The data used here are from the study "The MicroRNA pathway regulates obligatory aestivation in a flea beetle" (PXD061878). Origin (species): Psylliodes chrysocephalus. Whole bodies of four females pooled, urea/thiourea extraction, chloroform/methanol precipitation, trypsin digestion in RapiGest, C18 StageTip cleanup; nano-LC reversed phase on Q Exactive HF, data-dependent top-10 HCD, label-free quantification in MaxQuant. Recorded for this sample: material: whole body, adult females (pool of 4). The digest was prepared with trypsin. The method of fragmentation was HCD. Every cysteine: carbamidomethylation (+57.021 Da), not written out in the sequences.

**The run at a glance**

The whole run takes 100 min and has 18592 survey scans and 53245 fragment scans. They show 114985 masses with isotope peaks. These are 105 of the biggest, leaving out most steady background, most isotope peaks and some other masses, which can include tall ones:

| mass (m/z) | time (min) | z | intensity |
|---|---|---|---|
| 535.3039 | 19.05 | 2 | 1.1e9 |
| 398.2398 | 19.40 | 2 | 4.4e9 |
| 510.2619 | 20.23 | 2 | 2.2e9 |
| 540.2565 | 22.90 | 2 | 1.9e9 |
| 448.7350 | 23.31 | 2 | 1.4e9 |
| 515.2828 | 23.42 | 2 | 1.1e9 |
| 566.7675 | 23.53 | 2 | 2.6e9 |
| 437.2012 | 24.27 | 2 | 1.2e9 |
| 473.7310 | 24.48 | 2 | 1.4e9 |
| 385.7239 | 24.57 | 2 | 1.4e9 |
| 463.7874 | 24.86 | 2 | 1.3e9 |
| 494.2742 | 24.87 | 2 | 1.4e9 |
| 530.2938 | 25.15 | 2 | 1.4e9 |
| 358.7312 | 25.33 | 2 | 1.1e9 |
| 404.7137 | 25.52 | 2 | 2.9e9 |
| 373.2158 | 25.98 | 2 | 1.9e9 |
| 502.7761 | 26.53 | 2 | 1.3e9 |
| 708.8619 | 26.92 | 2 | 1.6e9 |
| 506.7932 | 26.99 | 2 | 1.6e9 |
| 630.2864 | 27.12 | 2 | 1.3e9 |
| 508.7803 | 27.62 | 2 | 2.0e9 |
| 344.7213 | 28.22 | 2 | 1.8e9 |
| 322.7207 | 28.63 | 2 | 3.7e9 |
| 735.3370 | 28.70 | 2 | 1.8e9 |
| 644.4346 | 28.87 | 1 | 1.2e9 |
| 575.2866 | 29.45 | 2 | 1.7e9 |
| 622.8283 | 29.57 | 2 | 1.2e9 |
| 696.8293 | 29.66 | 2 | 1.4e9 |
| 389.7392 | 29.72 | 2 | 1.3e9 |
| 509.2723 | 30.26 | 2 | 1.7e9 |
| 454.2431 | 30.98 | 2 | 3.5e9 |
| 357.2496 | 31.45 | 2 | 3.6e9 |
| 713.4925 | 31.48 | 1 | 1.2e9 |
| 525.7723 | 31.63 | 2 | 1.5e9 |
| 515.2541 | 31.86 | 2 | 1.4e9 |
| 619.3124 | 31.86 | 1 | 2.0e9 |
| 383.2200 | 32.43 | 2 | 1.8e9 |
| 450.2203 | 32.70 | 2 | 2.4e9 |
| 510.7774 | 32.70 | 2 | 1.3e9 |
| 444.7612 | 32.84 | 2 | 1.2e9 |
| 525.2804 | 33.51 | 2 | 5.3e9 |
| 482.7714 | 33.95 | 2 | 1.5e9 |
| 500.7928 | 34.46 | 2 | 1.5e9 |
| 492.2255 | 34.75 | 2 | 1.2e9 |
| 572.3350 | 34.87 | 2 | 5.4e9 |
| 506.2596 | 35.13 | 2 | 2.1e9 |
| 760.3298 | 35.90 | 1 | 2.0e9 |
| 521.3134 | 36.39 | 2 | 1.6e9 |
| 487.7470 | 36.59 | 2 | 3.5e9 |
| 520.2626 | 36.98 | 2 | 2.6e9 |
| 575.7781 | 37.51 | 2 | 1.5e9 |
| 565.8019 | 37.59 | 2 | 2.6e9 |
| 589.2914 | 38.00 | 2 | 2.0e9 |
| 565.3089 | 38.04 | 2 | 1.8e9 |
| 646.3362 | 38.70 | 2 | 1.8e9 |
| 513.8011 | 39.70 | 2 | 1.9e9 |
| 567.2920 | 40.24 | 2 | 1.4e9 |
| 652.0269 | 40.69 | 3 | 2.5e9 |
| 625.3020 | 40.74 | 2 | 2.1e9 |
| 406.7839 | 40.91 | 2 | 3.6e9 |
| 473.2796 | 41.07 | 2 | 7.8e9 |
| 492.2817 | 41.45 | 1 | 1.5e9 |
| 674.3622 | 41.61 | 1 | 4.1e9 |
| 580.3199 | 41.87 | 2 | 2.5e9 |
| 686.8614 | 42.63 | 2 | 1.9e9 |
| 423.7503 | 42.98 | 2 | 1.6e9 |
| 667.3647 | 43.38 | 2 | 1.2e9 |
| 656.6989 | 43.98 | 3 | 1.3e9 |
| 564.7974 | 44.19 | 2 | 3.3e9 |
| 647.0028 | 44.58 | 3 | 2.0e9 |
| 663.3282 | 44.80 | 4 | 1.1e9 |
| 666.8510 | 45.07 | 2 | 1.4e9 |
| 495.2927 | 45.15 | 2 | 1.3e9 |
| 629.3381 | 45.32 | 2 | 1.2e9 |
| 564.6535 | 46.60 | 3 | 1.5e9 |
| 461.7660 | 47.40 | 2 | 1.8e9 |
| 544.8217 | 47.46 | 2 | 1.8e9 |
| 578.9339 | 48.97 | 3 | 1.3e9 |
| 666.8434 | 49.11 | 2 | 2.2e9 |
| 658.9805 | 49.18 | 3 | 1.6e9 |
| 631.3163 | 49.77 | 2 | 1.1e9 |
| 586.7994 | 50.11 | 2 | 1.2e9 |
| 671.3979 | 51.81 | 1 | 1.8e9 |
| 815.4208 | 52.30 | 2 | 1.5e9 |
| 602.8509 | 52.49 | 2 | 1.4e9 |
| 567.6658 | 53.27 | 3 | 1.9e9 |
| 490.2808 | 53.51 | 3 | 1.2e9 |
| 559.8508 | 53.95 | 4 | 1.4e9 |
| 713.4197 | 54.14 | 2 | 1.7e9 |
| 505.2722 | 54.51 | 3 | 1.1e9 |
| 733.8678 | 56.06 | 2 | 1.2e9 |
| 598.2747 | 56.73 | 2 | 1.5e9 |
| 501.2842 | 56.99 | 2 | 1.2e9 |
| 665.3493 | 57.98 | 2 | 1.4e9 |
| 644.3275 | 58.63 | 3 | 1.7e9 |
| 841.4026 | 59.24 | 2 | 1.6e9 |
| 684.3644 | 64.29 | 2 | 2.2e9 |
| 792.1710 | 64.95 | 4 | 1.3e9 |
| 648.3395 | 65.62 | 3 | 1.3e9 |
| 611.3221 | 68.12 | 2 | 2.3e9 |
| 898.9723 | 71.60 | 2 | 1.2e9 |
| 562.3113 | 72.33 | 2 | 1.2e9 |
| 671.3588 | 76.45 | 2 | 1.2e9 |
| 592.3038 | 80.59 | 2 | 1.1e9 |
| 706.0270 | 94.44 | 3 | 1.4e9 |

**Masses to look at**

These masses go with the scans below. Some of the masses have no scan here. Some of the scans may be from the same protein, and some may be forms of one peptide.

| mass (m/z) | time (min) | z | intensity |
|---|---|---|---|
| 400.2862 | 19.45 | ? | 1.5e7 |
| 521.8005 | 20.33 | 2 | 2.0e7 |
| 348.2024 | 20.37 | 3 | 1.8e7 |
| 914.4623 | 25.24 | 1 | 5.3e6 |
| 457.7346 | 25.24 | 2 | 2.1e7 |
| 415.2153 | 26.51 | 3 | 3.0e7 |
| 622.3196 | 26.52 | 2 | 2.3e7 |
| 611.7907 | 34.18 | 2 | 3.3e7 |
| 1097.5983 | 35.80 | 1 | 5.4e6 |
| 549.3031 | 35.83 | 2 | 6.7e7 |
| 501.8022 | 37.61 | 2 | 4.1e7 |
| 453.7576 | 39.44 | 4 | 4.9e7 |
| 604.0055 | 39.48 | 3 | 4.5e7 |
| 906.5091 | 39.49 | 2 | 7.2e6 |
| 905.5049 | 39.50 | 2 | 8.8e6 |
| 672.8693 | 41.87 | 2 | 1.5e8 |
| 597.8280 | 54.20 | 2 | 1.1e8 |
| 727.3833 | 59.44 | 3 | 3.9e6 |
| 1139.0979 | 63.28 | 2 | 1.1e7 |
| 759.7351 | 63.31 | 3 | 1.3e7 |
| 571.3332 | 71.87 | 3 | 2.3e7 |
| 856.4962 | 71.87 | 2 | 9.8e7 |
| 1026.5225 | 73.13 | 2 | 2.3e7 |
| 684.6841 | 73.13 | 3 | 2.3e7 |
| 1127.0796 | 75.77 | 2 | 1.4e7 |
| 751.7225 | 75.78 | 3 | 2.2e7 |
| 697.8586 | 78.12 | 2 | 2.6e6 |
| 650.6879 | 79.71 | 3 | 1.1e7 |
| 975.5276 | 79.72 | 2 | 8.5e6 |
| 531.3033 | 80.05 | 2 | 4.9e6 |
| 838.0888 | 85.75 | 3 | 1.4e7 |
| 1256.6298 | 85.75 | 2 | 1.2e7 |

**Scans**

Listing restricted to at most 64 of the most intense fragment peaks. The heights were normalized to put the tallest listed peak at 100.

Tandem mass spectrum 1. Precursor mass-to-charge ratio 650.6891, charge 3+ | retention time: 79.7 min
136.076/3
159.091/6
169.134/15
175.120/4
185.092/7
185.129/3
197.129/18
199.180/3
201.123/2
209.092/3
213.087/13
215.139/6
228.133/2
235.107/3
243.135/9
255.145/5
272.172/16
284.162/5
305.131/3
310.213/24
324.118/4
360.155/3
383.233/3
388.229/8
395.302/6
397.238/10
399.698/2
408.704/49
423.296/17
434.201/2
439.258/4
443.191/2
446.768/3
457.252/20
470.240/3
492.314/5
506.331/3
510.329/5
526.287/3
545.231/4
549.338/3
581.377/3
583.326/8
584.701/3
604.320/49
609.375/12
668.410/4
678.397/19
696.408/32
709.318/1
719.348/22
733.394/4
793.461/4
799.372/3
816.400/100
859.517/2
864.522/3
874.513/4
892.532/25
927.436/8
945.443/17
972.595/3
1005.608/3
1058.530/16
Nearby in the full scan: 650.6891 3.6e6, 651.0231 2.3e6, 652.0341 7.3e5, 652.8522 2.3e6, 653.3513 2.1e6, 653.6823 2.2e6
Potential peptides:
- PVLIWSPVIEPDFGQPR (99%)
Source protein: Carboxylic ester hydrolase (PSYICH_LOCUS3171, A0A9P0CPX3)
Ion assignments: [(175.120, "y1"), (272.172, "y2"), (457.252, "y4"), (604.320, "y5"), (719.348, "y6"), (816.400, "y7"), (408.704, "y7 2+"), (945.443, "y8"), (1058.530, "y9"), (197.129, "b2"), (310.213, "b3"), (423.296, "b4"), (609.375, "b5"), (696.408, "b6"), (793.461, "b7"), (892.532, "b8"), (1005.608, "b9"), (255.145, "y2-NH3"), (799.372, "y7-NH3"), (399.698, "y7-H2O 2+"), (927.436, "y8-H2O"), (678.397, "b6-H2O"), (874.513, "b8-H2O"), (169.134, "a2"), (395.302, "a4"), (581.377, "a5"), (668.410, "a6"), (185.092, "internal SP"), (213.087, "internal PD"), (215.139, "internal IE-CO"), (243.135, "internal IE"), (284.162, "internal SPV"), (360.155, "internal PDF"), (439.258, "internal PVIE"), (470.240, "internal WSPV"), (159.091, "immonium W")]

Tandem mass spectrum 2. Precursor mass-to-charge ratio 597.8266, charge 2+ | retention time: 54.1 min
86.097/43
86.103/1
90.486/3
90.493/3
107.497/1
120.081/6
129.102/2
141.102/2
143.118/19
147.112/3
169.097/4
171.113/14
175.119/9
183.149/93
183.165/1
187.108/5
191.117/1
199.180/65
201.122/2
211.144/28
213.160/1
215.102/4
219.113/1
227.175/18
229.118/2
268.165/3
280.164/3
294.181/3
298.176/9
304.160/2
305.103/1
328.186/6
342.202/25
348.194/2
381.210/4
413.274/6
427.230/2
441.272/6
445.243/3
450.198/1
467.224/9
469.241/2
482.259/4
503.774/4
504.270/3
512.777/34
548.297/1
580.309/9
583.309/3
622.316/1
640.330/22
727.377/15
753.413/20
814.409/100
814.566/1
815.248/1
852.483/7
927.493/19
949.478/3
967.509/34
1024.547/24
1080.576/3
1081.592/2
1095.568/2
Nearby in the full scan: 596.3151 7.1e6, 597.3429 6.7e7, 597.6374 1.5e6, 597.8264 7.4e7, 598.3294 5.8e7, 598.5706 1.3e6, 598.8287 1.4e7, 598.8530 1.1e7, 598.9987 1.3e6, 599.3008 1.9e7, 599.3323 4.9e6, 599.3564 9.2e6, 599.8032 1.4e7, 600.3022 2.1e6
Potential peptides:
- VAPISFLYER (90%)
Source protein: Carboxylic ester hydrolase (PSYICH_LOCUS3171, A0A9P0CPX3)
Ion assignments: [(175.119, "y1"), (304.160, "y2"), (467.224, "y3"), (580.309, "y4"), (727.377, "y5"), (814.409, "y6"), (927.493, "y7"), (1024.547, "y8"), (512.777, "y8 2+"), (548.297, "y9 2+"), (171.113, "b2"), (268.165, "b3"), (450.198, "y3-NH3"), (503.774, "y8-H2O 2+"), (143.118, "a2"), (141.102, "internal AP-CO"), (169.097, "internal AP"), (183.149, "internal PI-CO"), (201.122, "internal IS"), (211.144, "internal PI"), (280.164, "internal PIS-H2O"), (298.176, "internal PIS"), (348.194, "internal ISF"), (445.243, "internal PISF"), (86.097, "immonium L/I"), (120.081, "immonium F")]
Looks chimeric with: LIDVLGTTSFK [z=2] - y1 147.112, b2 227.175, y2 294.181, b3 342.202, y3 381.210, b4 441.272, y4 482.259, y5 583.309, y6 640.330, y7 753.413, y8 852.483, y9 967.509

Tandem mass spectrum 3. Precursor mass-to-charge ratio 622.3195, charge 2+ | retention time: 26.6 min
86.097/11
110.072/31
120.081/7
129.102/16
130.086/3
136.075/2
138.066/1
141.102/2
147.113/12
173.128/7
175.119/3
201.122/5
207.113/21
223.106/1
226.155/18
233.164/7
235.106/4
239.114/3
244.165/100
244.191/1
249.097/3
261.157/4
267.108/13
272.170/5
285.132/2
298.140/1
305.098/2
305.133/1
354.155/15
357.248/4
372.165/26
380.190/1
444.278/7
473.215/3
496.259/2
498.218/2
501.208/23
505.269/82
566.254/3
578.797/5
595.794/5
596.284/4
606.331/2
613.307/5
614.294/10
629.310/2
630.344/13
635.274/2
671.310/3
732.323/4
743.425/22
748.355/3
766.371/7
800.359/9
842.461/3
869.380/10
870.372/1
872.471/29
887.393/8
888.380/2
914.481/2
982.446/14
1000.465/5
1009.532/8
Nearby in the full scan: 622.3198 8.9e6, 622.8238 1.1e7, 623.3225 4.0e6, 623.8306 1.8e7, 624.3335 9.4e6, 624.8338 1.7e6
Potential peptides:
- SFHELGESLPK (99%)
Source protein: Carboxylic ester hydrolase (PSYICH_LOCUS3171, A0A9P0CPX3)
Ion assignments: [(147.113, "y1"), (244.165, "y2"), (357.248, "y3"), (444.278, "y4"), (630.344, "y6"), (743.425, "y7"), (872.471, "y8"), (1009.532, "y9"), (505.269, "y9 2+"), (578.797, "y10 2+"), (235.106, "b2"), (372.165, "b3"), (501.208, "b4"), (614.294, "b5"), (671.310, "b6"), (800.359, "b7"), (887.393, "b8"), (1000.465, "b9"), (129.102, "y1-H2O"), (130.086, "y1-NH3"), (226.155, "y2-H2O"), (496.259, "y9-H2O 2+"), (354.155, "b3-H2O"), (596.284, "b5-H2O"), (869.380, "b8-H2O"), (982.446, "b9-H2O"), (207.113, "a2"), (473.215, "a4"), (613.307, "prec-H2O 2+"), (173.128, "internal SL-CO"), (201.122, "internal SL"), (239.114, "internal HE-CO"), (249.097, "internal HE-H2O"), (267.108, "internal HE"), (285.132, "internal FH"), (380.190, "internal HEL"), (86.097, "immonium L/I"), (110.072, "immonium H"), (120.081, "immonium F")]

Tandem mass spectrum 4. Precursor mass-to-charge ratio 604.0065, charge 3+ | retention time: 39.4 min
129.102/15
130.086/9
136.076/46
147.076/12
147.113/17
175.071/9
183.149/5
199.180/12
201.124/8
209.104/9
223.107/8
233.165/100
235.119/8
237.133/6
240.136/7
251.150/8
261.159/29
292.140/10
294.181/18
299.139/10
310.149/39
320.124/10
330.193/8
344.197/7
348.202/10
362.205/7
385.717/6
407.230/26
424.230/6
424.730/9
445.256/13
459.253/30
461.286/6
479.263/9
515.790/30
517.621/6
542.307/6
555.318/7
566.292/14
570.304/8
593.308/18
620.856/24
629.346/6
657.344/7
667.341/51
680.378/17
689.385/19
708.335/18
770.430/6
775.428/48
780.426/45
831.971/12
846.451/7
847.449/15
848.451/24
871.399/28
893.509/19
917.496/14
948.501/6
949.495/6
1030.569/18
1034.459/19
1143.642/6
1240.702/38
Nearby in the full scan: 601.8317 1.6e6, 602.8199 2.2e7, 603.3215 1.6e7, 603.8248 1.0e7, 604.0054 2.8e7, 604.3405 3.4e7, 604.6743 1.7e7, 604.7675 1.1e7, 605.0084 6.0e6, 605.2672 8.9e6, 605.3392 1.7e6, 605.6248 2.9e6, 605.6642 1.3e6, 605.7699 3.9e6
Potential peptides:
- FLTAHPIHLITSGQFK (99%)
Source protein: Carboxylic ester hydrolase (PSYICH_LOCUS3171, A0A9P0CPX3)
Ion assignments: [(147.113, "y1"), (294.181, "y2"), (479.263, "y4"), (240.136, "y4 2+"), (566.292, "y5"), (667.341, "y6"), (893.509, "y8"), (1143.642, "y10"), (1240.702, "y11"), (620.856, "y11 2+"), (689.385, "y12 2+"), (775.428, "y14 2+"), (831.971, "y15 2+"), (261.159, "b2"), (362.205, "b3"), (570.304, "b5"), (917.496, "b8"), (459.253, "b8 2+"), (515.790, "b9 2+"), (129.102, "y1-H2O"), (130.086, "y1-NH3"), (680.378, "y12-H2O 2+"), (344.197, "b3-H2O"), (233.165, "a2"), (542.307, "a5"), (209.104, "internal AH"), (235.119, "internal HP"), (251.150, "internal IH"), (292.140, "internal TAH-H2O"), (310.149, "internal TAH"), (348.202, "internal HPI"), (461.286, "internal PIHL")]

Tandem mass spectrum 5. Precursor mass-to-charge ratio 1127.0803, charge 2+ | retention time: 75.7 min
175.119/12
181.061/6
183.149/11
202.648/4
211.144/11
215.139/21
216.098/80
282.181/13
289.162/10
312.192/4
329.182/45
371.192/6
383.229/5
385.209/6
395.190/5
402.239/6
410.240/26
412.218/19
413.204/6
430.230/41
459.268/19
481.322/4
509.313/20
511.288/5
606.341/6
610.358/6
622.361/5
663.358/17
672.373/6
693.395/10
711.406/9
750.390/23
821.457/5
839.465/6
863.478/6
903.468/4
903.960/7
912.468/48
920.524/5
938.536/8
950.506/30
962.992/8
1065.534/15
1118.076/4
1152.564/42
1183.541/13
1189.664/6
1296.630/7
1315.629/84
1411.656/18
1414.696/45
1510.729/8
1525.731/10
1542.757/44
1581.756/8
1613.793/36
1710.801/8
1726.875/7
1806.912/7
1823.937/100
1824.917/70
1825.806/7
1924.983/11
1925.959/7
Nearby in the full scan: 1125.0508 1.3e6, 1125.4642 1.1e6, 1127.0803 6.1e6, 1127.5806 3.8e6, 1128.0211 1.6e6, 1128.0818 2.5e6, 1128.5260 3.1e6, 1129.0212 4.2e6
Potential peptides:
- SQLTPLAQVYSDSLSGFGINR (99%)
Source protein: Carboxylic ester hydrolase (PSYICH_LOCUS3171, A0A9P0CPX3)
Ion assignments: [(175.119, "y1"), (289.162, "y2"), (459.268, "y4"), (606.341, "y5"), (663.358, "y6"), (750.390, "y7"), (863.478, "y8"), (950.506, "y9"), (1065.534, "y10"), (1152.564, "y11"), (1315.629, "y12"), (1414.696, "y13"), (1542.757, "y14"), (1613.793, "y15"), (1726.875, "y16"), (1823.937, "y17"), (912.468, "y17 2+"), (1924.983, "y18"), (962.992, "y18 2+"), (216.098, "b2"), (329.182, "b3"), (430.230, "b4"), (711.406, "b7"), (839.465, "b8"), (938.536, "b9"), (1525.731, "y14-NH3"), (1806.912, "y17-NH3"), (903.468, "y17-H2O 2+"), (903.960, "y17-NH3 2+"), (412.218, "b4-H2O"), (413.204, "b4-NH3"), (622.361, "b6-H2O"), (693.395, "b7-H2O"), (821.457, "b8-H2O"), (920.524, "b9-H2O"), (1118.076, "prec-H2O 2+"), (183.149, "internal PL-CO"), (211.144, "internal PL"), (215.139, "internal LT"), (282.181, "internal PLA"), (312.192, "internal LTP"), (383.229, "internal TPLA"), (410.240, "internal PLAQ"), (509.313, "internal PLAQV"), (672.373, "internal PLAQVY")]

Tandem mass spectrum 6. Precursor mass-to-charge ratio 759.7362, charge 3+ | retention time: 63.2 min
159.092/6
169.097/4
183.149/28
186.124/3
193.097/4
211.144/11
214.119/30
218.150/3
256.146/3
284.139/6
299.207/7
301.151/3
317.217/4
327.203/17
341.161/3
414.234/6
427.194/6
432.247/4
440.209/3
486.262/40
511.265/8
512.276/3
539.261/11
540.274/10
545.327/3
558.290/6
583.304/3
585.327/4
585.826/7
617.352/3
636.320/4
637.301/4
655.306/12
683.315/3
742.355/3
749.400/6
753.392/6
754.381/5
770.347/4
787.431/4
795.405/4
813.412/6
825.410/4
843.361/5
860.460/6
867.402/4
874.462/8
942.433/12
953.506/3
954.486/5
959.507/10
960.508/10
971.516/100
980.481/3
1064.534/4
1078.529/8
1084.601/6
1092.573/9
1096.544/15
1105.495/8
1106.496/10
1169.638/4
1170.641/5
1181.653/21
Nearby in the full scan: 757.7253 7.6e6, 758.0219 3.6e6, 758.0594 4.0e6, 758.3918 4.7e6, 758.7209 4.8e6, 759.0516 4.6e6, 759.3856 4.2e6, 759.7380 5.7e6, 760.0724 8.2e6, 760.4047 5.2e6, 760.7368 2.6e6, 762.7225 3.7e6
Potential peptides:
- AAALSGSPTGPWPIPSNQLDVAK (99%)
Source protein: Carboxylic ester hydrolase (PSYICH_LOCUS3171, A0A9P0CPX3)
Ion assignments: [(218.150, "y2"), (317.217, "y3"), (432.247, "y4"), (545.327, "y5"), (787.431, "y7"), (874.462, "y8"), (971.516, "y9"), (486.262, "y9 2+"), (1084.601, "y10"), (1181.653, "y11"), (860.460, "y16 2+"), (214.119, "b3"), (327.203, "b4"), (414.234, "b5"), (558.290, "b7"), (813.412, "b10"), (1096.544, "b12"), (299.207, "y3-H2O"), (953.506, "y9-H2O"), (954.486, "y9-NH3"), (540.274, "b7-H2O"), (795.405, "b10-H2O"), (1078.529, "b12-H2O"), (186.124, "a3"), (183.149, "internal PI-CO"), (211.144, "internal PI"), (256.146, "internal PW-CO"), (284.139, "internal PW"), (341.161, "internal GPW"), (427.194, "internal PSNQ"), (539.261, "internal PTGPW"), (655.306, "internal PSNQLD"), (159.092, "immonium W")]

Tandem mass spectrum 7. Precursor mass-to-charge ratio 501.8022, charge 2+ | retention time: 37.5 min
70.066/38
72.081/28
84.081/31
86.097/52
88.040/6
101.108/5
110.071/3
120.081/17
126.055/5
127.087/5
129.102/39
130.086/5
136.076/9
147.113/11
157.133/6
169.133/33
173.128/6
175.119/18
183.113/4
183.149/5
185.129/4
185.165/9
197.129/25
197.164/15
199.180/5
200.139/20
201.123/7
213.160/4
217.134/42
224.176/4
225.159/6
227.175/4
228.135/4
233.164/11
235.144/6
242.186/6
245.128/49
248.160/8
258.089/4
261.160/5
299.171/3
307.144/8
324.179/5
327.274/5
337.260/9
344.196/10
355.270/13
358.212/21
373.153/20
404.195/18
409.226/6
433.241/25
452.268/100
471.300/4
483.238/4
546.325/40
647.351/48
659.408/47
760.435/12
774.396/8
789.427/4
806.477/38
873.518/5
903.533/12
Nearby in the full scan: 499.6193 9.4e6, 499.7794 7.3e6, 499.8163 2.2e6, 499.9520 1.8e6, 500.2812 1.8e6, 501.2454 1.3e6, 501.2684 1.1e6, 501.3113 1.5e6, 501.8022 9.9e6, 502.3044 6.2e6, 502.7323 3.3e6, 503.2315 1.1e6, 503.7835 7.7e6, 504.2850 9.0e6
Potential peptides:
- VPFIIGQTK (99%)
Source protein: Carboxylic ester hydrolase (PSYICH_LOCUS3171, A0A9P0CPX3)
Ion assignments: [(147.113, "y1"), (248.160, "y2"), (433.241, "y4"), (546.325, "y5"), (659.408, "y6"), (806.477, "y7"), (903.533, "y8"), (452.268, "y8 2+"), (197.129, "b2"), (344.196, "b3"), (129.102, "y1-H2O"), (130.086, "y1-NH3"), (358.212, "y3-H2O"), (169.133, "a2"), (199.180, "internal II-CO"), (217.134, "internal PF-CO"), (227.175, "internal II"), (233.164, "internal FI-CO"), (245.128, "internal PF"), (261.160, "internal FI"), (299.171, "internal IGQ"), (471.300, "internal PFII"), (70.066, "immonium P"), (72.081, "immonium V"), (84.081, "immonium K-NH3"), (86.097, "immonium L/I"), (101.108, "immonium K"), (120.081, "immonium F")]

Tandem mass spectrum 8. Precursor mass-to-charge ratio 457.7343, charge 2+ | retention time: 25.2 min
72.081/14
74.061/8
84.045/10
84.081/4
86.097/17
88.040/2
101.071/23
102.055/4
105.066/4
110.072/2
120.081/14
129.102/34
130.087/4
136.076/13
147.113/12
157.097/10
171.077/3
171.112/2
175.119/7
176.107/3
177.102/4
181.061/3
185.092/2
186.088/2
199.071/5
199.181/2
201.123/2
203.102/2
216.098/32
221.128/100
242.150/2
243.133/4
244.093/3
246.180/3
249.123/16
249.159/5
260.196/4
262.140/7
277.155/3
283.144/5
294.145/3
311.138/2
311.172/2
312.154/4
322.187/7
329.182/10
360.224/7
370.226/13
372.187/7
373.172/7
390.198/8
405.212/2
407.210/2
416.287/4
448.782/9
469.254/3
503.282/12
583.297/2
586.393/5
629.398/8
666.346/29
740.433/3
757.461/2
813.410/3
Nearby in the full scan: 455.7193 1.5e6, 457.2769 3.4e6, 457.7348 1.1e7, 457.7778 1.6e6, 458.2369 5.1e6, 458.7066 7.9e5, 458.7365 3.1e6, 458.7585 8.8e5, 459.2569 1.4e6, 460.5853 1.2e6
Potential peptides:
- TFYLQDK (99%)
Source protein: Carboxylic ester hydrolase (PSYICH_LOCUS3171, A0A9P0CPX3)
Ion assignments: [(147.113, "y1"), (262.140, "y2"), (390.198, "y3"), (503.282, "y4"), (666.346, "y5"), (813.410, "y6"), (407.210, "y6 2+"), (249.123, "b2"), (129.102, "y1-H2O"), (130.087, "y1-NH3"), (372.187, "y3-H2O"), (373.172, "y3-NH3"), (74.061, "a1"), (221.128, "a2"), (216.098, "internal QD-CO"), (242.150, "internal LQ"), (244.093, "internal QD"), (249.159, "internal YL-CO"), (277.155, "internal YL"), (283.144, "internal FY-CO"), (311.138, "internal FY"), (405.212, "internal YLQ"), (84.045, "immonium Q-NH3"), (84.081, "immonium K-NH3"), (86.097, "immonium L/I"), (88.040, "immonium D"), (101.071, "immonium Q"), (120.081, "immonium F"), (136.076, "immonium Y")]

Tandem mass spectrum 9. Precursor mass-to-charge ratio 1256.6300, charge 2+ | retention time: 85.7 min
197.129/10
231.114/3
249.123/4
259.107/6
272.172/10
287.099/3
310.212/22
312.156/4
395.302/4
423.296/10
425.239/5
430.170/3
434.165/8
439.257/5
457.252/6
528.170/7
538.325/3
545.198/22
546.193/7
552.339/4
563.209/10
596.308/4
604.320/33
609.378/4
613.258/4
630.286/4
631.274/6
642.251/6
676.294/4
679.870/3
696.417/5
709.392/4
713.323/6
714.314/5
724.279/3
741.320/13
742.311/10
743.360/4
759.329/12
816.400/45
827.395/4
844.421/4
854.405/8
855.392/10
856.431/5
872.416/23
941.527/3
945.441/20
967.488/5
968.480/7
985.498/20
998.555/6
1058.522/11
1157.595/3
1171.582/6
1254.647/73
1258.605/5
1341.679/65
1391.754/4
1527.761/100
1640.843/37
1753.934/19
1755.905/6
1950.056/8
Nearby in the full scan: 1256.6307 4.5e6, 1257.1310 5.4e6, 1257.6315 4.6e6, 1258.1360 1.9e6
Relative to scan 1, this peptide measures about 562.20 Da heavier. Shared peaks include that scan's y2, y4, y5, y7, y8 and y9. Moved by the same mass: that scan's b2 to 759.329 (b7 here), b3 to 872.416 (b8 here), b4 to 985.498 (b9 here), b5 to 1171.582 (b10 here), b6 to 1258.605 (b11 here).
Potential peptides:
- EFGNDPVLIWSPVIEPDFGQPR (99%)
Source protein: Carboxylic ester hydrolase (PSYICH_LOCUS3171, A0A9P0CPX3)
Ion assignments: [(272.172, "y2"), (457.252, "y4"), (604.320, "y5"), (816.400, "y7"), (945.441, "y8"), (1058.522, "y9"), (1157.595, "y10"), (1254.647, "y11"), (1341.679, "y12"), (1527.761, "y13"), (1640.843, "y14"), (1753.934, "y15"), (1950.056, "y17"), (563.209, "b5"), (759.329, "b7"), (872.416, "b8"), (985.498, "b9"), (1171.582, "b10"), (1258.605, "b11"), (259.107, "b2-H2O"), (430.170, "b4-H2O"), (545.198, "b5-H2O"), (642.251, "b6-H2O"), (741.320, "b7-H2O"), (742.311, "b7-NH3"), (854.405, "b8-H2O"), (855.392, "b8-NH3"), (967.488, "b9-H2O"), (968.480, "b9-NH3"), (249.123, "a2"), (844.421, "a8"), (197.129, "internal PV"), (287.099, "internal GND"), (310.212, "internal PVL"), (312.156, "internal DPV"), (423.296, "internal PVLI"), (425.239, "internal DPVL"), (434.165, "internal FGND"), (439.257, "internal PVIE"), (609.378, "internal PVLIW")]

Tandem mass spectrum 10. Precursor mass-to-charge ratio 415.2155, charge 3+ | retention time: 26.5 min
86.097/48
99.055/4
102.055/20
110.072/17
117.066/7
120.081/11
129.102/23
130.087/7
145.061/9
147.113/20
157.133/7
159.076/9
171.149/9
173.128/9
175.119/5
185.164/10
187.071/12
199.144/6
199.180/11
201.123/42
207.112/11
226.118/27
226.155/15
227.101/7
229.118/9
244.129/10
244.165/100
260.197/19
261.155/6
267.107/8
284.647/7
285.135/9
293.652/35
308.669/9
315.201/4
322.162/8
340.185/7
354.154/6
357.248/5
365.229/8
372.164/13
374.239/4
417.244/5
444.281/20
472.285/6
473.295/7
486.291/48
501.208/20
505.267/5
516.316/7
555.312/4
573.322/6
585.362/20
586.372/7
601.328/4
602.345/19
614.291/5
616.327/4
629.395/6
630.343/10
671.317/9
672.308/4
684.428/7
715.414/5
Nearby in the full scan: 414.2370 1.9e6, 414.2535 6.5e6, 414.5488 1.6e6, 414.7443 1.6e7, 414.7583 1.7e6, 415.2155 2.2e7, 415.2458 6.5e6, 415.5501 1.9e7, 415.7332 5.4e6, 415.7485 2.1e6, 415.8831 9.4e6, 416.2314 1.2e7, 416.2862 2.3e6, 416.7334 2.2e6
The same neutral mass as scan 3, at another charge and at about the same time. The peaks in common include scan 3's b5, b6, y1, y2, y3, y4, y6 and y9 2+.
Potential peptides:
- SFHELGESLPK (99%)
Source protein: Carboxylic ester hydrolase (PSYICH_LOCUS3171, A0A9P0CPX3)
Ion assignments: [(147.113, "y1"), (244.165, "y2"), (357.248, "y3"), (444.281, "y4"), (573.322, "y5"), (630.343, "y6"), (505.267, "y9 2+"), (372.164, "b3"), (501.208, "b4"), (614.291, "b5"), (671.317, "b6"), (129.102, "y1-H2O"), (130.087, "y1-NH3"), (226.155, "y2-H2O"), (555.312, "y5-H2O"), (354.154, "b3-H2O"), (207.112, "a2"), (86.097, "immonium L/I"), (102.055, "immonium E"), (110.072, "immonium H"), (120.081, "immonium F")]

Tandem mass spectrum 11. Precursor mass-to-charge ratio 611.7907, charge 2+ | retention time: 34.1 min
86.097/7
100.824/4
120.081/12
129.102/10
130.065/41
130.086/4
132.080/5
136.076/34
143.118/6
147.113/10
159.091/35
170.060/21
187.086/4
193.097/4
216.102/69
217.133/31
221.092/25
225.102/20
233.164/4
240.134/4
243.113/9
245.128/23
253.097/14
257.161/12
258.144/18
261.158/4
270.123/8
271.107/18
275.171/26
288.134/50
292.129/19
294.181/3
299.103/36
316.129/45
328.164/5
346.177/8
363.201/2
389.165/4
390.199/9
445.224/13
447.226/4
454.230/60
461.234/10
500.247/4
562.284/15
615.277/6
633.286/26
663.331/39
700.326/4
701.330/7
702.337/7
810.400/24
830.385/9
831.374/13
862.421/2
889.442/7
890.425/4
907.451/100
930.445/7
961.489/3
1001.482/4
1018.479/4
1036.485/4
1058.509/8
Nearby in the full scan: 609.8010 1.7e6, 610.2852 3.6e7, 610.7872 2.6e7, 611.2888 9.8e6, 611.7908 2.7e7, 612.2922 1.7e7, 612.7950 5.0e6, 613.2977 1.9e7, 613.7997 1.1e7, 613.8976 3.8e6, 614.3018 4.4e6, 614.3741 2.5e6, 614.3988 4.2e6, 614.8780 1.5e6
Potential peptides:
- WEPFTTADQK (99%)
Source protein: Carboxylic ester hydrolase (PSYICH_LOCUS3171, A0A9P0CPX3)
Ion assignments: [(147.113, "y1"), (275.171, "y2"), (390.199, "y3"), (461.234, "y4"), (562.284, "y5"), (663.331, "y6"), (810.400, "y7"), (907.451, "y8"), (454.230, "y8 2+"), (1036.485, "y9"), (316.129, "b2"), (129.102, "y1-H2O"), (130.086, "y1-NH3"), (257.161, "y2-H2O"), (258.144, "y2-NH3"), (889.442, "y8-H2O"), (890.425, "y8-NH3"), (445.224, "y8-H2O 2+"), (1018.479, "y9-H2O"), (288.134, "a2"), (217.133, "internal PF-CO"), (245.128, "internal PF"), (328.164, "internal PFT-H2O"), (346.177, "internal PFT"), (389.165, "internal TTAD"), (447.226, "internal PFTT"), (633.286, "internal PFTTAD"), (120.081, "immonium F"), (159.091, "immonium W")]

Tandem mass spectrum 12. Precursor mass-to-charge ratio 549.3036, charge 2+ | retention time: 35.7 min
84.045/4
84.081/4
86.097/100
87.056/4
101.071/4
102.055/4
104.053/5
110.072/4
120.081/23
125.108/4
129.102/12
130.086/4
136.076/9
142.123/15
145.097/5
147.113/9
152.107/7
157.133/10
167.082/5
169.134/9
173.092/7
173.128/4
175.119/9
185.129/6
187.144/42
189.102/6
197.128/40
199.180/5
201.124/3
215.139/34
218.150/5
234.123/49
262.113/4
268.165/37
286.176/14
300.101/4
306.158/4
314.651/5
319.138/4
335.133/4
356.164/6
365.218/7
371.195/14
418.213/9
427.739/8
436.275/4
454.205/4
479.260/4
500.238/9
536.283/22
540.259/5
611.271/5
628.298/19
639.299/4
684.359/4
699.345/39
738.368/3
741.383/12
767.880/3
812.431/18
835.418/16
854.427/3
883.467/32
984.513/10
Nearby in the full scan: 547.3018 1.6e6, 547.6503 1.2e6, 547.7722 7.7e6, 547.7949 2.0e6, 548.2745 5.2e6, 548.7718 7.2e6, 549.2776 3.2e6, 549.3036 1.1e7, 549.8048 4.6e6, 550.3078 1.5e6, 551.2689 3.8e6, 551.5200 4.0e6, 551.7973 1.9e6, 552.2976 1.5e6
Potential peptides:
- LTALYGNFAK (99%)
Source protein: Carboxylic ester hydrolase (PSYICH_LOCUS3171, A0A9P0CPX3)
Ion assignments: [(147.113, "y1"), (218.150, "y2"), (365.218, "y3"), (479.260, "y4"), (536.283, "y5"), (699.345, "y6"), (812.431, "y7"), (883.467, "y8"), (984.513, "y9"), (215.139, "b2"), (286.176, "b3"), (129.102, "y1-H2O"), (130.086, "y1-NH3"), (201.124, "y2-NH3"), (197.128, "b2-H2O"), (268.165, "b3-H2O"), (187.144, "a2"), (145.097, "internal TA-CO"), (157.133, "internal AL-CO"), (173.092, "internal TA"), (185.129, "internal AL"), (319.138, "internal GNF"), (335.133, "internal YGN"), (84.081, "immonium K-NH3"), (86.097, "immonium L/I"), (87.056, "immonium N"), (120.081, "immonium F"), (136.076, "immonium Y")]

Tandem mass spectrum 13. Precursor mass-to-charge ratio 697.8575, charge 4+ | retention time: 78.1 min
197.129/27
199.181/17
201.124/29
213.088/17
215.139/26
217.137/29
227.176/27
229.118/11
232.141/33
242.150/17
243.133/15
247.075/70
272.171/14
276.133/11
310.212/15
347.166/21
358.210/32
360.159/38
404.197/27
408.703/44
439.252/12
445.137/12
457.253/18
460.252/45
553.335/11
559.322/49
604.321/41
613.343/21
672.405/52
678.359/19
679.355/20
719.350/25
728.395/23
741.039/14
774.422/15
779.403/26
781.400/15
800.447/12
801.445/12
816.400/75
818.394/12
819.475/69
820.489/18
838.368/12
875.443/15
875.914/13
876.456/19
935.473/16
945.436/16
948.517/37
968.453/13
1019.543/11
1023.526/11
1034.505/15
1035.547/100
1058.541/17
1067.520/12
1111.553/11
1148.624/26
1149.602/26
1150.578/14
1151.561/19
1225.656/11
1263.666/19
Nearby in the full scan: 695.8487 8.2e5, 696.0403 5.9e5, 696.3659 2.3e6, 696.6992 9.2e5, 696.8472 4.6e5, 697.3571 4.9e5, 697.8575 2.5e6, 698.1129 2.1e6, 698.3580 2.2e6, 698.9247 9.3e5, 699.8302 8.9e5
Potential peptides:
- FKEFGNDPVLIWSPVIEPDFGQPR at M+1 (90%)
Source protein: Carboxylic ester hydrolase (PSYICH_LOCUS3171, A0A9P0CPX3)
Ion assignments: [(272.171, "y2"), (457.253, "y4"), (604.321, "y5"), (719.350, "y6"), (816.400, "y7"), (408.703, "y7 2+"), (945.436, "y8"), (1058.541, "y9"), (838.368, "b7"), (1034.505, "b9")]

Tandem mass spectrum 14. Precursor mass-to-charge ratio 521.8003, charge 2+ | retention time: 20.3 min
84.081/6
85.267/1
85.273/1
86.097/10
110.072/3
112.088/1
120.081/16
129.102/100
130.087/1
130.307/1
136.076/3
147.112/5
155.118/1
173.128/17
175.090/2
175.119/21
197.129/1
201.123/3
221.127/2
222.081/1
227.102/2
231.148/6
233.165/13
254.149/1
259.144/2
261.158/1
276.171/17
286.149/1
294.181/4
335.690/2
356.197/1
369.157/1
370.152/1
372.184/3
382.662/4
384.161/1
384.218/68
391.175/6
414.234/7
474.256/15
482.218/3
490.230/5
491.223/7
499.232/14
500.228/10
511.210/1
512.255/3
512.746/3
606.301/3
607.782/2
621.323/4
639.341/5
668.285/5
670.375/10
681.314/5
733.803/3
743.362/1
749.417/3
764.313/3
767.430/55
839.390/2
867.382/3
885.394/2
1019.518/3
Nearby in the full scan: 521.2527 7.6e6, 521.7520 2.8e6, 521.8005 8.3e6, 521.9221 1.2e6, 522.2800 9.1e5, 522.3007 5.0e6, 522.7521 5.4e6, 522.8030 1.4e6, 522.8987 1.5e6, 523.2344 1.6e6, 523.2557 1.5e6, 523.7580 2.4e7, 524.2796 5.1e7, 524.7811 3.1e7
Potential peptides:
- FKPPVPTEK (65%)
- anything else (35%)
Source protein: Carboxylic ester hydrolase (PSYICH_LOCUS3171, A0A9P0CPX3), if the peptide is right
Ion assignments: [(147.112, "y1"), (474.256, "y4"), (670.375, "y6"), (335.690, "y6 2+"), (767.430, "y7"), (384.218, "y7 2+"), (276.171, "b2"), (129.102, "y1-H2O"), (130.087, "y1-NH3"), (749.417, "y7-H2O"), (259.144, "b2-NH3"), (356.197, "b3-NH3"), (294.181, "internal PPV"), (621.323, "internal PPVPTE"), (84.081, "immonium K-NH3"), (120.081, "immonium F")]

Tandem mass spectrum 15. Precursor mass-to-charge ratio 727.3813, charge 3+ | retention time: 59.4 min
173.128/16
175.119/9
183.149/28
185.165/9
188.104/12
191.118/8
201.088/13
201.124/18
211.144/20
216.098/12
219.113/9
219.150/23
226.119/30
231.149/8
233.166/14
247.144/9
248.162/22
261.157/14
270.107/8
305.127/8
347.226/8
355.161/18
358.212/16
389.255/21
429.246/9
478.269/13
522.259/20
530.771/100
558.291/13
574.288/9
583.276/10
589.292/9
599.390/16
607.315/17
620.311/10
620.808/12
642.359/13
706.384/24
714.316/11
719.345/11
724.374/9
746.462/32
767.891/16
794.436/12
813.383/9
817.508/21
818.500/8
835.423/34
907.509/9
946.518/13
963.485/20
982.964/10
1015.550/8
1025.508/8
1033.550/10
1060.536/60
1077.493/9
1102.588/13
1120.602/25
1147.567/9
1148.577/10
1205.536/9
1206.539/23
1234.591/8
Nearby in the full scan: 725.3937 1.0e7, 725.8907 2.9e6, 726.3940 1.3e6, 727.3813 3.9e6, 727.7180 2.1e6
Potential peptides:
- KLFPLFAESSPQEVEMVTK (99%)
Source protein: Carboxylic ester hydrolase (PSYICH_LOCUS3171, A0A9P0CPX3)
Ion assignments: [(248.162, "y2"), (347.226, "y3"), (478.269, "y4"), (607.315, "y5"), (706.384, "y6"), (835.423, "y7"), (963.485, "y8"), (1060.536, "y9"), (530.771, "y9 2+"), (1147.567, "y10"), (574.288, "y10 2+"), (1234.591, "y11"), (389.255, "b3"), (599.390, "b5"), (746.462, "b6"), (817.508, "b7"), (1120.602, "b10"), (589.292, "y5-H2O"), (522.259, "y9-NH3 2+"), (1015.550, "b9-H2O"), (1102.588, "b10-H2O"), (173.128, "internal VT-CO"), (183.149, "internal PL-CO"), (191.118, "internal FA-CO"), (201.088, "internal AE"), (201.124, "internal VT"), (211.144, "internal PL"), (219.113, "internal FA"), (226.119, "internal PQ"), (355.161, "internal PQE"), (358.212, "internal LFP"), (558.291, "internal PLFAE"), (583.276, "internal PQEVE"), (714.316, "internal PQEVEM"), (1148.577, "y10 M+1")]

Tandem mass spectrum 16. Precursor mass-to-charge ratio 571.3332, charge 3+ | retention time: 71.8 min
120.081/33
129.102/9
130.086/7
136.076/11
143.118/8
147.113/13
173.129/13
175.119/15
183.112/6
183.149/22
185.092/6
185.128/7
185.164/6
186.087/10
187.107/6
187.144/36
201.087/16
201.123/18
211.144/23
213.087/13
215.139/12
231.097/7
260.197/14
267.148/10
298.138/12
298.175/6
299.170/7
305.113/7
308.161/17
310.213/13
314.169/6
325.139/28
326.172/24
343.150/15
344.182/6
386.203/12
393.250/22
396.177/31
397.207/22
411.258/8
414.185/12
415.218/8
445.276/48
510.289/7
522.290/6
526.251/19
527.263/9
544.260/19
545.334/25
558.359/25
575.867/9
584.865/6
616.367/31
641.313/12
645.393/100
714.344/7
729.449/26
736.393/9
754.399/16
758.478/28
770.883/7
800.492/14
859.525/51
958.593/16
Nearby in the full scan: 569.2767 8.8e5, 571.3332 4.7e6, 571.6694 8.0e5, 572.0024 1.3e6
Potential peptides:
- ETIAEPLVTISLGQIK (99%)
Source protein: Carboxylic ester hydrolase (PSYICH_LOCUS3171, A0A9P0CPX3)
Ion assignments: [(147.113, "y1"), (260.197, "y2"), (445.276, "y4"), (558.359, "y5"), (645.393, "y6"), (758.478, "y7"), (859.525, "y8"), (958.593, "y9"), (584.865, "y11 2+"), (231.097, "b2"), (344.182, "b3"), (415.218, "b4"), (544.260, "b5"), (641.313, "b6"), (754.399, "b7"), (129.102, "y1-H2O"), (130.086, "y1-NH3"), (575.867, "y11-H2O 2+"), (213.087, "b2-H2O"), (326.172, "b3-H2O"), (397.207, "b4-H2O"), (526.251, "b5-H2O"), (736.393, "b7-H2O"), (173.129, "internal VT-CO"), (183.112, "internal VT-H2O"), (183.149, "internal PL-CO"), (185.128, "internal IA"), (186.087, "internal GQ"), (187.144, "internal TI-CO"), (201.087, "internal AE"), (201.123, "internal VT"), (211.144, "internal PL"), (215.139, "internal TI"), (298.138, "internal AEP"), (299.170, "internal LGQ"), (310.213, "internal PLV"), (314.169, "internal IAE"), (386.203, "internal SLGQ"), (411.258, "internal PLVT")]

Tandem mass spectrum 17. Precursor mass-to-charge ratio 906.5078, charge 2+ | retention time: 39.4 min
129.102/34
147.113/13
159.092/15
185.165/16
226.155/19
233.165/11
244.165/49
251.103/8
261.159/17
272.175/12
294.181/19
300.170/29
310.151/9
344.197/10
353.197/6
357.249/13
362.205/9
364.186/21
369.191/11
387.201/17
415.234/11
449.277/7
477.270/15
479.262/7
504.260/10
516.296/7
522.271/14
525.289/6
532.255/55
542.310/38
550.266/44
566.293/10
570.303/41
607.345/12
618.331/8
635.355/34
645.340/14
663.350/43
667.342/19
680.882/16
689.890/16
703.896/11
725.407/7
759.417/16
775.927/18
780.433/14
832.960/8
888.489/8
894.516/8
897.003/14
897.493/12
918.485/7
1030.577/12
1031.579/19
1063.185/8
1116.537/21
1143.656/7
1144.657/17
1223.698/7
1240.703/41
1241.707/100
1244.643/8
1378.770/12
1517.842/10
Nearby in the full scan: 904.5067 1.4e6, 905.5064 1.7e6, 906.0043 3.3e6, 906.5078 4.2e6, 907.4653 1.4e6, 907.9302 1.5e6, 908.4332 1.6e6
Potential peptides:
- FLTAHPIHLITSGQFK at M+2 (99%)
Source protein: Carboxylic ester hydrolase (PSYICH_LOCUS3171, A0A9P0CPX3)
Ion assignments: [(147.113, "y1"), (294.181, "y2"), (479.262, "y4"), (566.293, "y5"), (667.342, "y6"), (1240.703, "y11"), (261.159, "b2"), (362.205, "b3"), (570.303, "b5"), (780.433, "b7"), (1030.577, "b9"), (1143.656, "b10"), (129.102, "y1-H2O"), (344.197, "b3-H2O"), (415.234, "b4-H2O"), (233.165, "a2"), (542.310, "a5"), (310.151, "internal TAH"), (1031.579, "b9 M+1"), (1144.657, "b10 M+1"), (1241.707, "y11 M+1")]

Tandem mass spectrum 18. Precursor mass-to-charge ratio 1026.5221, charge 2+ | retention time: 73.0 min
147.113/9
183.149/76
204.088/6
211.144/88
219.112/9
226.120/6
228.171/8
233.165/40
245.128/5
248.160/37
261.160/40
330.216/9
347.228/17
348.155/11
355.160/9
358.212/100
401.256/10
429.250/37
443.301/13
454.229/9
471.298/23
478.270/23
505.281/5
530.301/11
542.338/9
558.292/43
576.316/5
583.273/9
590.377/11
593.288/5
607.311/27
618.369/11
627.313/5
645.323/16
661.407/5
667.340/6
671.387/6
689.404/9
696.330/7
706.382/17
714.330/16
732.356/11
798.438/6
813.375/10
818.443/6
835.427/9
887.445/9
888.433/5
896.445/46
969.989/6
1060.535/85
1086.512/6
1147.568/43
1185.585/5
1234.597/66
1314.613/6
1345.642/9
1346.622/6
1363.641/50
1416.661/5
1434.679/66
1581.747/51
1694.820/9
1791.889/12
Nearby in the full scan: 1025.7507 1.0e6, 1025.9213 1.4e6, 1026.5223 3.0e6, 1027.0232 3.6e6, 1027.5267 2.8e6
Relative to scan 15, this peptide measures about 128.09 Da lighter. Recurring here: that scan's y3, y4, y5, y6, y7, y9, y10 and y11. Moved by the same mass: that scan's b3 to 261.160 (b2 here), b5 to 471.298 (b4 here), b6 to 618.369 (b5 here), b7 to 689.404 (b6 here).
Potential peptides:
- LFPLFAESSPQEVEMVTK (99%)
Source protein: Carboxylic ester hydrolase (PSYICH_LOCUS3171, A0A9P0CPX3)
Ion assignments: [(147.113, "y1"), (248.160, "y2"), (347.228, "y3"), (478.270, "y4"), (607.311, "y5"), (706.382, "y6"), (835.427, "y7"), (1060.535, "y9"), (1147.568, "y10"), (1234.597, "y11"), (1363.641, "y12"), (1434.679, "y13"), (1581.747, "y14"), (1694.820, "y15"), (1791.889, "y16"), (896.445, "y16 2+"), (969.989, "y17 2+"), (261.160, "b2"), (358.212, "b3"), (471.298, "b4"), (618.369, "b5"), (689.404, "b6"), (818.443, "b7"), (1345.642, "y12-H2O"), (1346.622, "y12-NH3"), (1416.661, "y13-H2O"), (887.445, "y16-H2O 2+"), (671.387, "b6-H2O"), (233.165, "a2"), (330.216, "a3"), (443.301, "a4"), (661.407, "a6"), (183.149, "internal PL-CO"), (211.144, "internal PL"), (219.112, "internal FA"), (226.120, "internal PQ"), (245.128, "internal FP"), (348.155, "internal FAE"), (355.160, "internal PQE"), (429.250, "internal PLFA"), (454.229, "internal PQEV"), (505.281, "internal FPLF"), (558.292, "internal PLFAE"), (583.273, "internal PQEVE"), (645.323, "internal PLFAES")]

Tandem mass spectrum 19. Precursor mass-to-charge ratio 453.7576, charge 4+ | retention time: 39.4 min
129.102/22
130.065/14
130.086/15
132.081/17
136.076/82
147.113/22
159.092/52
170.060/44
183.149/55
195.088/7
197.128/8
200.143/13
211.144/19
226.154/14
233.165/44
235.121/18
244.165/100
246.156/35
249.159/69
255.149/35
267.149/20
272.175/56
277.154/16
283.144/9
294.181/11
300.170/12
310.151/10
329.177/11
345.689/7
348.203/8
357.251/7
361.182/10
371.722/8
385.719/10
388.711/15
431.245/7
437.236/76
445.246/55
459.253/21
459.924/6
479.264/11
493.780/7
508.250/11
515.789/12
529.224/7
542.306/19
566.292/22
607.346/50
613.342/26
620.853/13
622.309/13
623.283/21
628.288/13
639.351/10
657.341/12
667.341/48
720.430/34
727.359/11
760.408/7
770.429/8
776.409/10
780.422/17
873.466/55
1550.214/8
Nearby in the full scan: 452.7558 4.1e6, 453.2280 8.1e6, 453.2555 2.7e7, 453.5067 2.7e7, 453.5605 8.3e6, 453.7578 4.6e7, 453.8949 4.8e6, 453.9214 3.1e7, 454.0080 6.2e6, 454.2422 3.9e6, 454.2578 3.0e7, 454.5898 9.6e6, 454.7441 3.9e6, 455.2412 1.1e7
Potential peptides:
- FLTAHPIHLITSGQFK at M+2 (99%)
Source protein: Carboxylic ester hydrolase (PSYICH_LOCUS3171, A0A9P0CPX3)
Ion assignments: [(147.113, "y1"), (294.181, "y2"), (479.264, "y4"), (566.292, "y5"), (667.341, "y6"), (780.422, "y7"), (620.853, "y11 2+"), (459.924, "y12 3+"), (459.253, "b8 2+"), (515.789, "b9 2+"), (129.102, "y1-H2O"), (130.086, "y1-NH3"), (277.154, "y2-NH3"), (233.165, "a2")]

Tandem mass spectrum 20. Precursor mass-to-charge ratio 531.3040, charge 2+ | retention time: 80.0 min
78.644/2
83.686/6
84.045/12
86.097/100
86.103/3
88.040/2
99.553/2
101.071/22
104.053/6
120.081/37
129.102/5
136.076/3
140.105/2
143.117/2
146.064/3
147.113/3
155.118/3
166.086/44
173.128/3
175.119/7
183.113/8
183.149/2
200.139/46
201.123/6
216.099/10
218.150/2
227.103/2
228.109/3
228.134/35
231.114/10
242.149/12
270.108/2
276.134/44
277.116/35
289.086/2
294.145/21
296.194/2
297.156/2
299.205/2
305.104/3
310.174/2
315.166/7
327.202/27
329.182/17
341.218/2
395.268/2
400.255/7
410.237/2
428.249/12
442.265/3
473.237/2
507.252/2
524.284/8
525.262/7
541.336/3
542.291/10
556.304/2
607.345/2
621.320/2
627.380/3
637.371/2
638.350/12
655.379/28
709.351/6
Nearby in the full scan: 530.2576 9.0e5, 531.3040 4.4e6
Potential peptides: unidentified

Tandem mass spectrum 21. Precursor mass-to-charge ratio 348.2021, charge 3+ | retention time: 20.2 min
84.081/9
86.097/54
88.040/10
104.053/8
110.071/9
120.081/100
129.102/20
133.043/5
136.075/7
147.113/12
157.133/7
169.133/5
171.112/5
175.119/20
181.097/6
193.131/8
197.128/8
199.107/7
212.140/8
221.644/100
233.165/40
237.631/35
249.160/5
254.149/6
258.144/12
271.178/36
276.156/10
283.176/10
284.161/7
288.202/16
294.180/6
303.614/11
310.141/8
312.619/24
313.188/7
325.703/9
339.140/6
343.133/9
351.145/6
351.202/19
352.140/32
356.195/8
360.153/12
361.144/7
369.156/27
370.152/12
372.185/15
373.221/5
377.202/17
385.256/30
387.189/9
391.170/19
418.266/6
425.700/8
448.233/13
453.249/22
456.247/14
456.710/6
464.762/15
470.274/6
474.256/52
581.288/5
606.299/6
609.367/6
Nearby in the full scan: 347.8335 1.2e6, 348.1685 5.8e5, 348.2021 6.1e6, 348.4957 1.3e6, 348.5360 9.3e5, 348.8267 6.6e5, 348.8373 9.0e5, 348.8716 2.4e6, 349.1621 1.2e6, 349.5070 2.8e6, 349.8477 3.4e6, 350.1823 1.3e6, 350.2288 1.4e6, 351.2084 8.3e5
Potential peptides:
- FKPPVPTEK (90%)
Source protein: Carboxylic ester hydrolase (PSYICH_LOCUS3171, A0A9P0CPX3)
Ion assignments: [(147.113, "y1"), (276.156, "y2"), (377.202, "y3"), (474.256, "y4"), (237.631, "y4 2+"), (373.221, "b3"), (470.274, "b4"), (129.102, "y1-H2O"), (258.144, "y2-H2O"), (456.247, "y4-H2O"), (356.195, "b3-NH3"), (453.249, "b4-NH3"), (294.180, "internal PPV"), (84.081, "immonium K-NH3"), (120.081, "immonium F")]

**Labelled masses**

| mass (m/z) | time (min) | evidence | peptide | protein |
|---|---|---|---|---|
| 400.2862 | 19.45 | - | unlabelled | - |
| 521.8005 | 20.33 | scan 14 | FKPPVPTEK (uncertain) | Carboxylic ester hydrolase (A0A9P0CPX3), if the peptide is right |
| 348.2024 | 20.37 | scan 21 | FKPPVPTEK | Carboxylic ester hydrolase (A0A9P0CPX3) |
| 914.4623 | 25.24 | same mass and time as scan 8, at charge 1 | TFYLQDK | Carboxylic ester hydrolase (A0A9P0CPX3) |
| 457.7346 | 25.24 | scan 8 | TFYLQDK | Carboxylic ester hydrolase (A0A9P0CPX3) |
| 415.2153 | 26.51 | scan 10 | SFHELGESLPK | Carboxylic ester hydrolase (A0A9P0CPX3) |
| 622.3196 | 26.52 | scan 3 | SFHELGESLPK | Carboxylic ester hydrolase (A0A9P0CPX3) |
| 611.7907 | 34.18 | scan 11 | WEPFTTADQK | Carboxylic ester hydrolase (A0A9P0CPX3) |
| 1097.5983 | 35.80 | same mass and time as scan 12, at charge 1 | LTALYGNFAK | Carboxylic ester hydrolase (A0A9P0CPX3) |
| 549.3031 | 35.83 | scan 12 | LTALYGNFAK | Carboxylic ester hydrolase (A0A9P0CPX3) |
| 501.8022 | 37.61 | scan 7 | VPFIIGQTK | Carboxylic ester hydrolase (A0A9P0CPX3) |
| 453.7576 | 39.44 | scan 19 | FLTAHPIHLITSGQFK at M+2 | Carboxylic ester hydrolase (A0A9P0CPX3) |
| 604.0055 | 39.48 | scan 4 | FLTAHPIHLITSGQFK | Carboxylic ester hydrolase (A0A9P0CPX3) |
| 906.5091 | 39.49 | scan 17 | FLTAHPIHLITSGQFK at M+2 | Carboxylic ester hydrolase (A0A9P0CPX3) |
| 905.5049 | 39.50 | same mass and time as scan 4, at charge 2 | FLTAHPIHLITSGQFK | Carboxylic ester hydrolase (A0A9P0CPX3) |
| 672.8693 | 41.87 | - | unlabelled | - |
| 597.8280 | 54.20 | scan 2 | VAPISFLYER | Carboxylic ester hydrolase (A0A9P0CPX3) |
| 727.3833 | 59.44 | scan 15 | KLFPLFAESSPQEVEMVTK | Carboxylic ester hydrolase (A0A9P0CPX3) |
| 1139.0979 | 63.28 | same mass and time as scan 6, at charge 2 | AAALSGSPTGPWPIPSNQLDVAK | Carboxylic ester hydrolase (A0A9P0CPX3) |
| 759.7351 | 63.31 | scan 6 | AAALSGSPTGPWPIPSNQLDVAK | Carboxylic ester hydrolase (A0A9P0CPX3) |
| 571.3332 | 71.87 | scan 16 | ETIAEPLVTISLGQIK | Carboxylic ester hydrolase (A0A9P0CPX3) |
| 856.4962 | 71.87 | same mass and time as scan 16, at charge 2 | ETIAEPLVTISLGQIK | Carboxylic ester hydrolase (A0A9P0CPX3) |
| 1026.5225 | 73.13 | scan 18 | LFPLFAESSPQEVEMVTK | Carboxylic ester hydrolase (A0A9P0CPX3) |
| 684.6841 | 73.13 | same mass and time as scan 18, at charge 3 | LFPLFAESSPQEVEMVTK | Carboxylic ester hydrolase (A0A9P0CPX3) |
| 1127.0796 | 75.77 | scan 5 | SQLTPLAQVYSDSLSGFGINR | Carboxylic ester hydrolase (A0A9P0CPX3) |
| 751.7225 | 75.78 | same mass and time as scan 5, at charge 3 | SQLTPLAQVYSDSLSGFGINR | Carboxylic ester hydrolase (A0A9P0CPX3) |
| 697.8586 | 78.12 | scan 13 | FKEFGNDPVLIWSPVIEPDFGQPR at M+1 | Carboxylic ester hydrolase (A0A9P0CPX3) |
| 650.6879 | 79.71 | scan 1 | PVLIWSPVIEPDFGQPR | Carboxylic ester hydrolase (A0A9P0CPX3) |
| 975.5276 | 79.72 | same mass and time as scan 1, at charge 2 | PVLIWSPVIEPDFGQPR | Carboxylic ester hydrolase (A0A9P0CPX3) |
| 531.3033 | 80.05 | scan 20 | unlabelled | - |
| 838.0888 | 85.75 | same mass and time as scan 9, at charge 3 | EFGNDPVLIWSPVIEPDFGQPR | Carboxylic ester hydrolase (A0A9P0CPX3) |
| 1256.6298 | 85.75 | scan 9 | EFGNDPVLIWSPVIEPDFGQPR | Carboxylic ester hydrolase (A0A9P0CPX3) |

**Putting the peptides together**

- Scans 1, 2, 3, 4, 5, 6, 7, 8, 9, 10, 11, 12, 13, 15, 16, 17, 18, 19 and 21: 16 peptides of Carboxylic ester hydrolase (PSYICH_LOCUS3171, A0A9P0CPX3). These scans cover residues 22-37, 67-75, 231-253, 277-327, 329-337, 364-373, 387-393, 398-418, 472-500 and 517-526 of its 564 residues. Scan 14 may belong here too.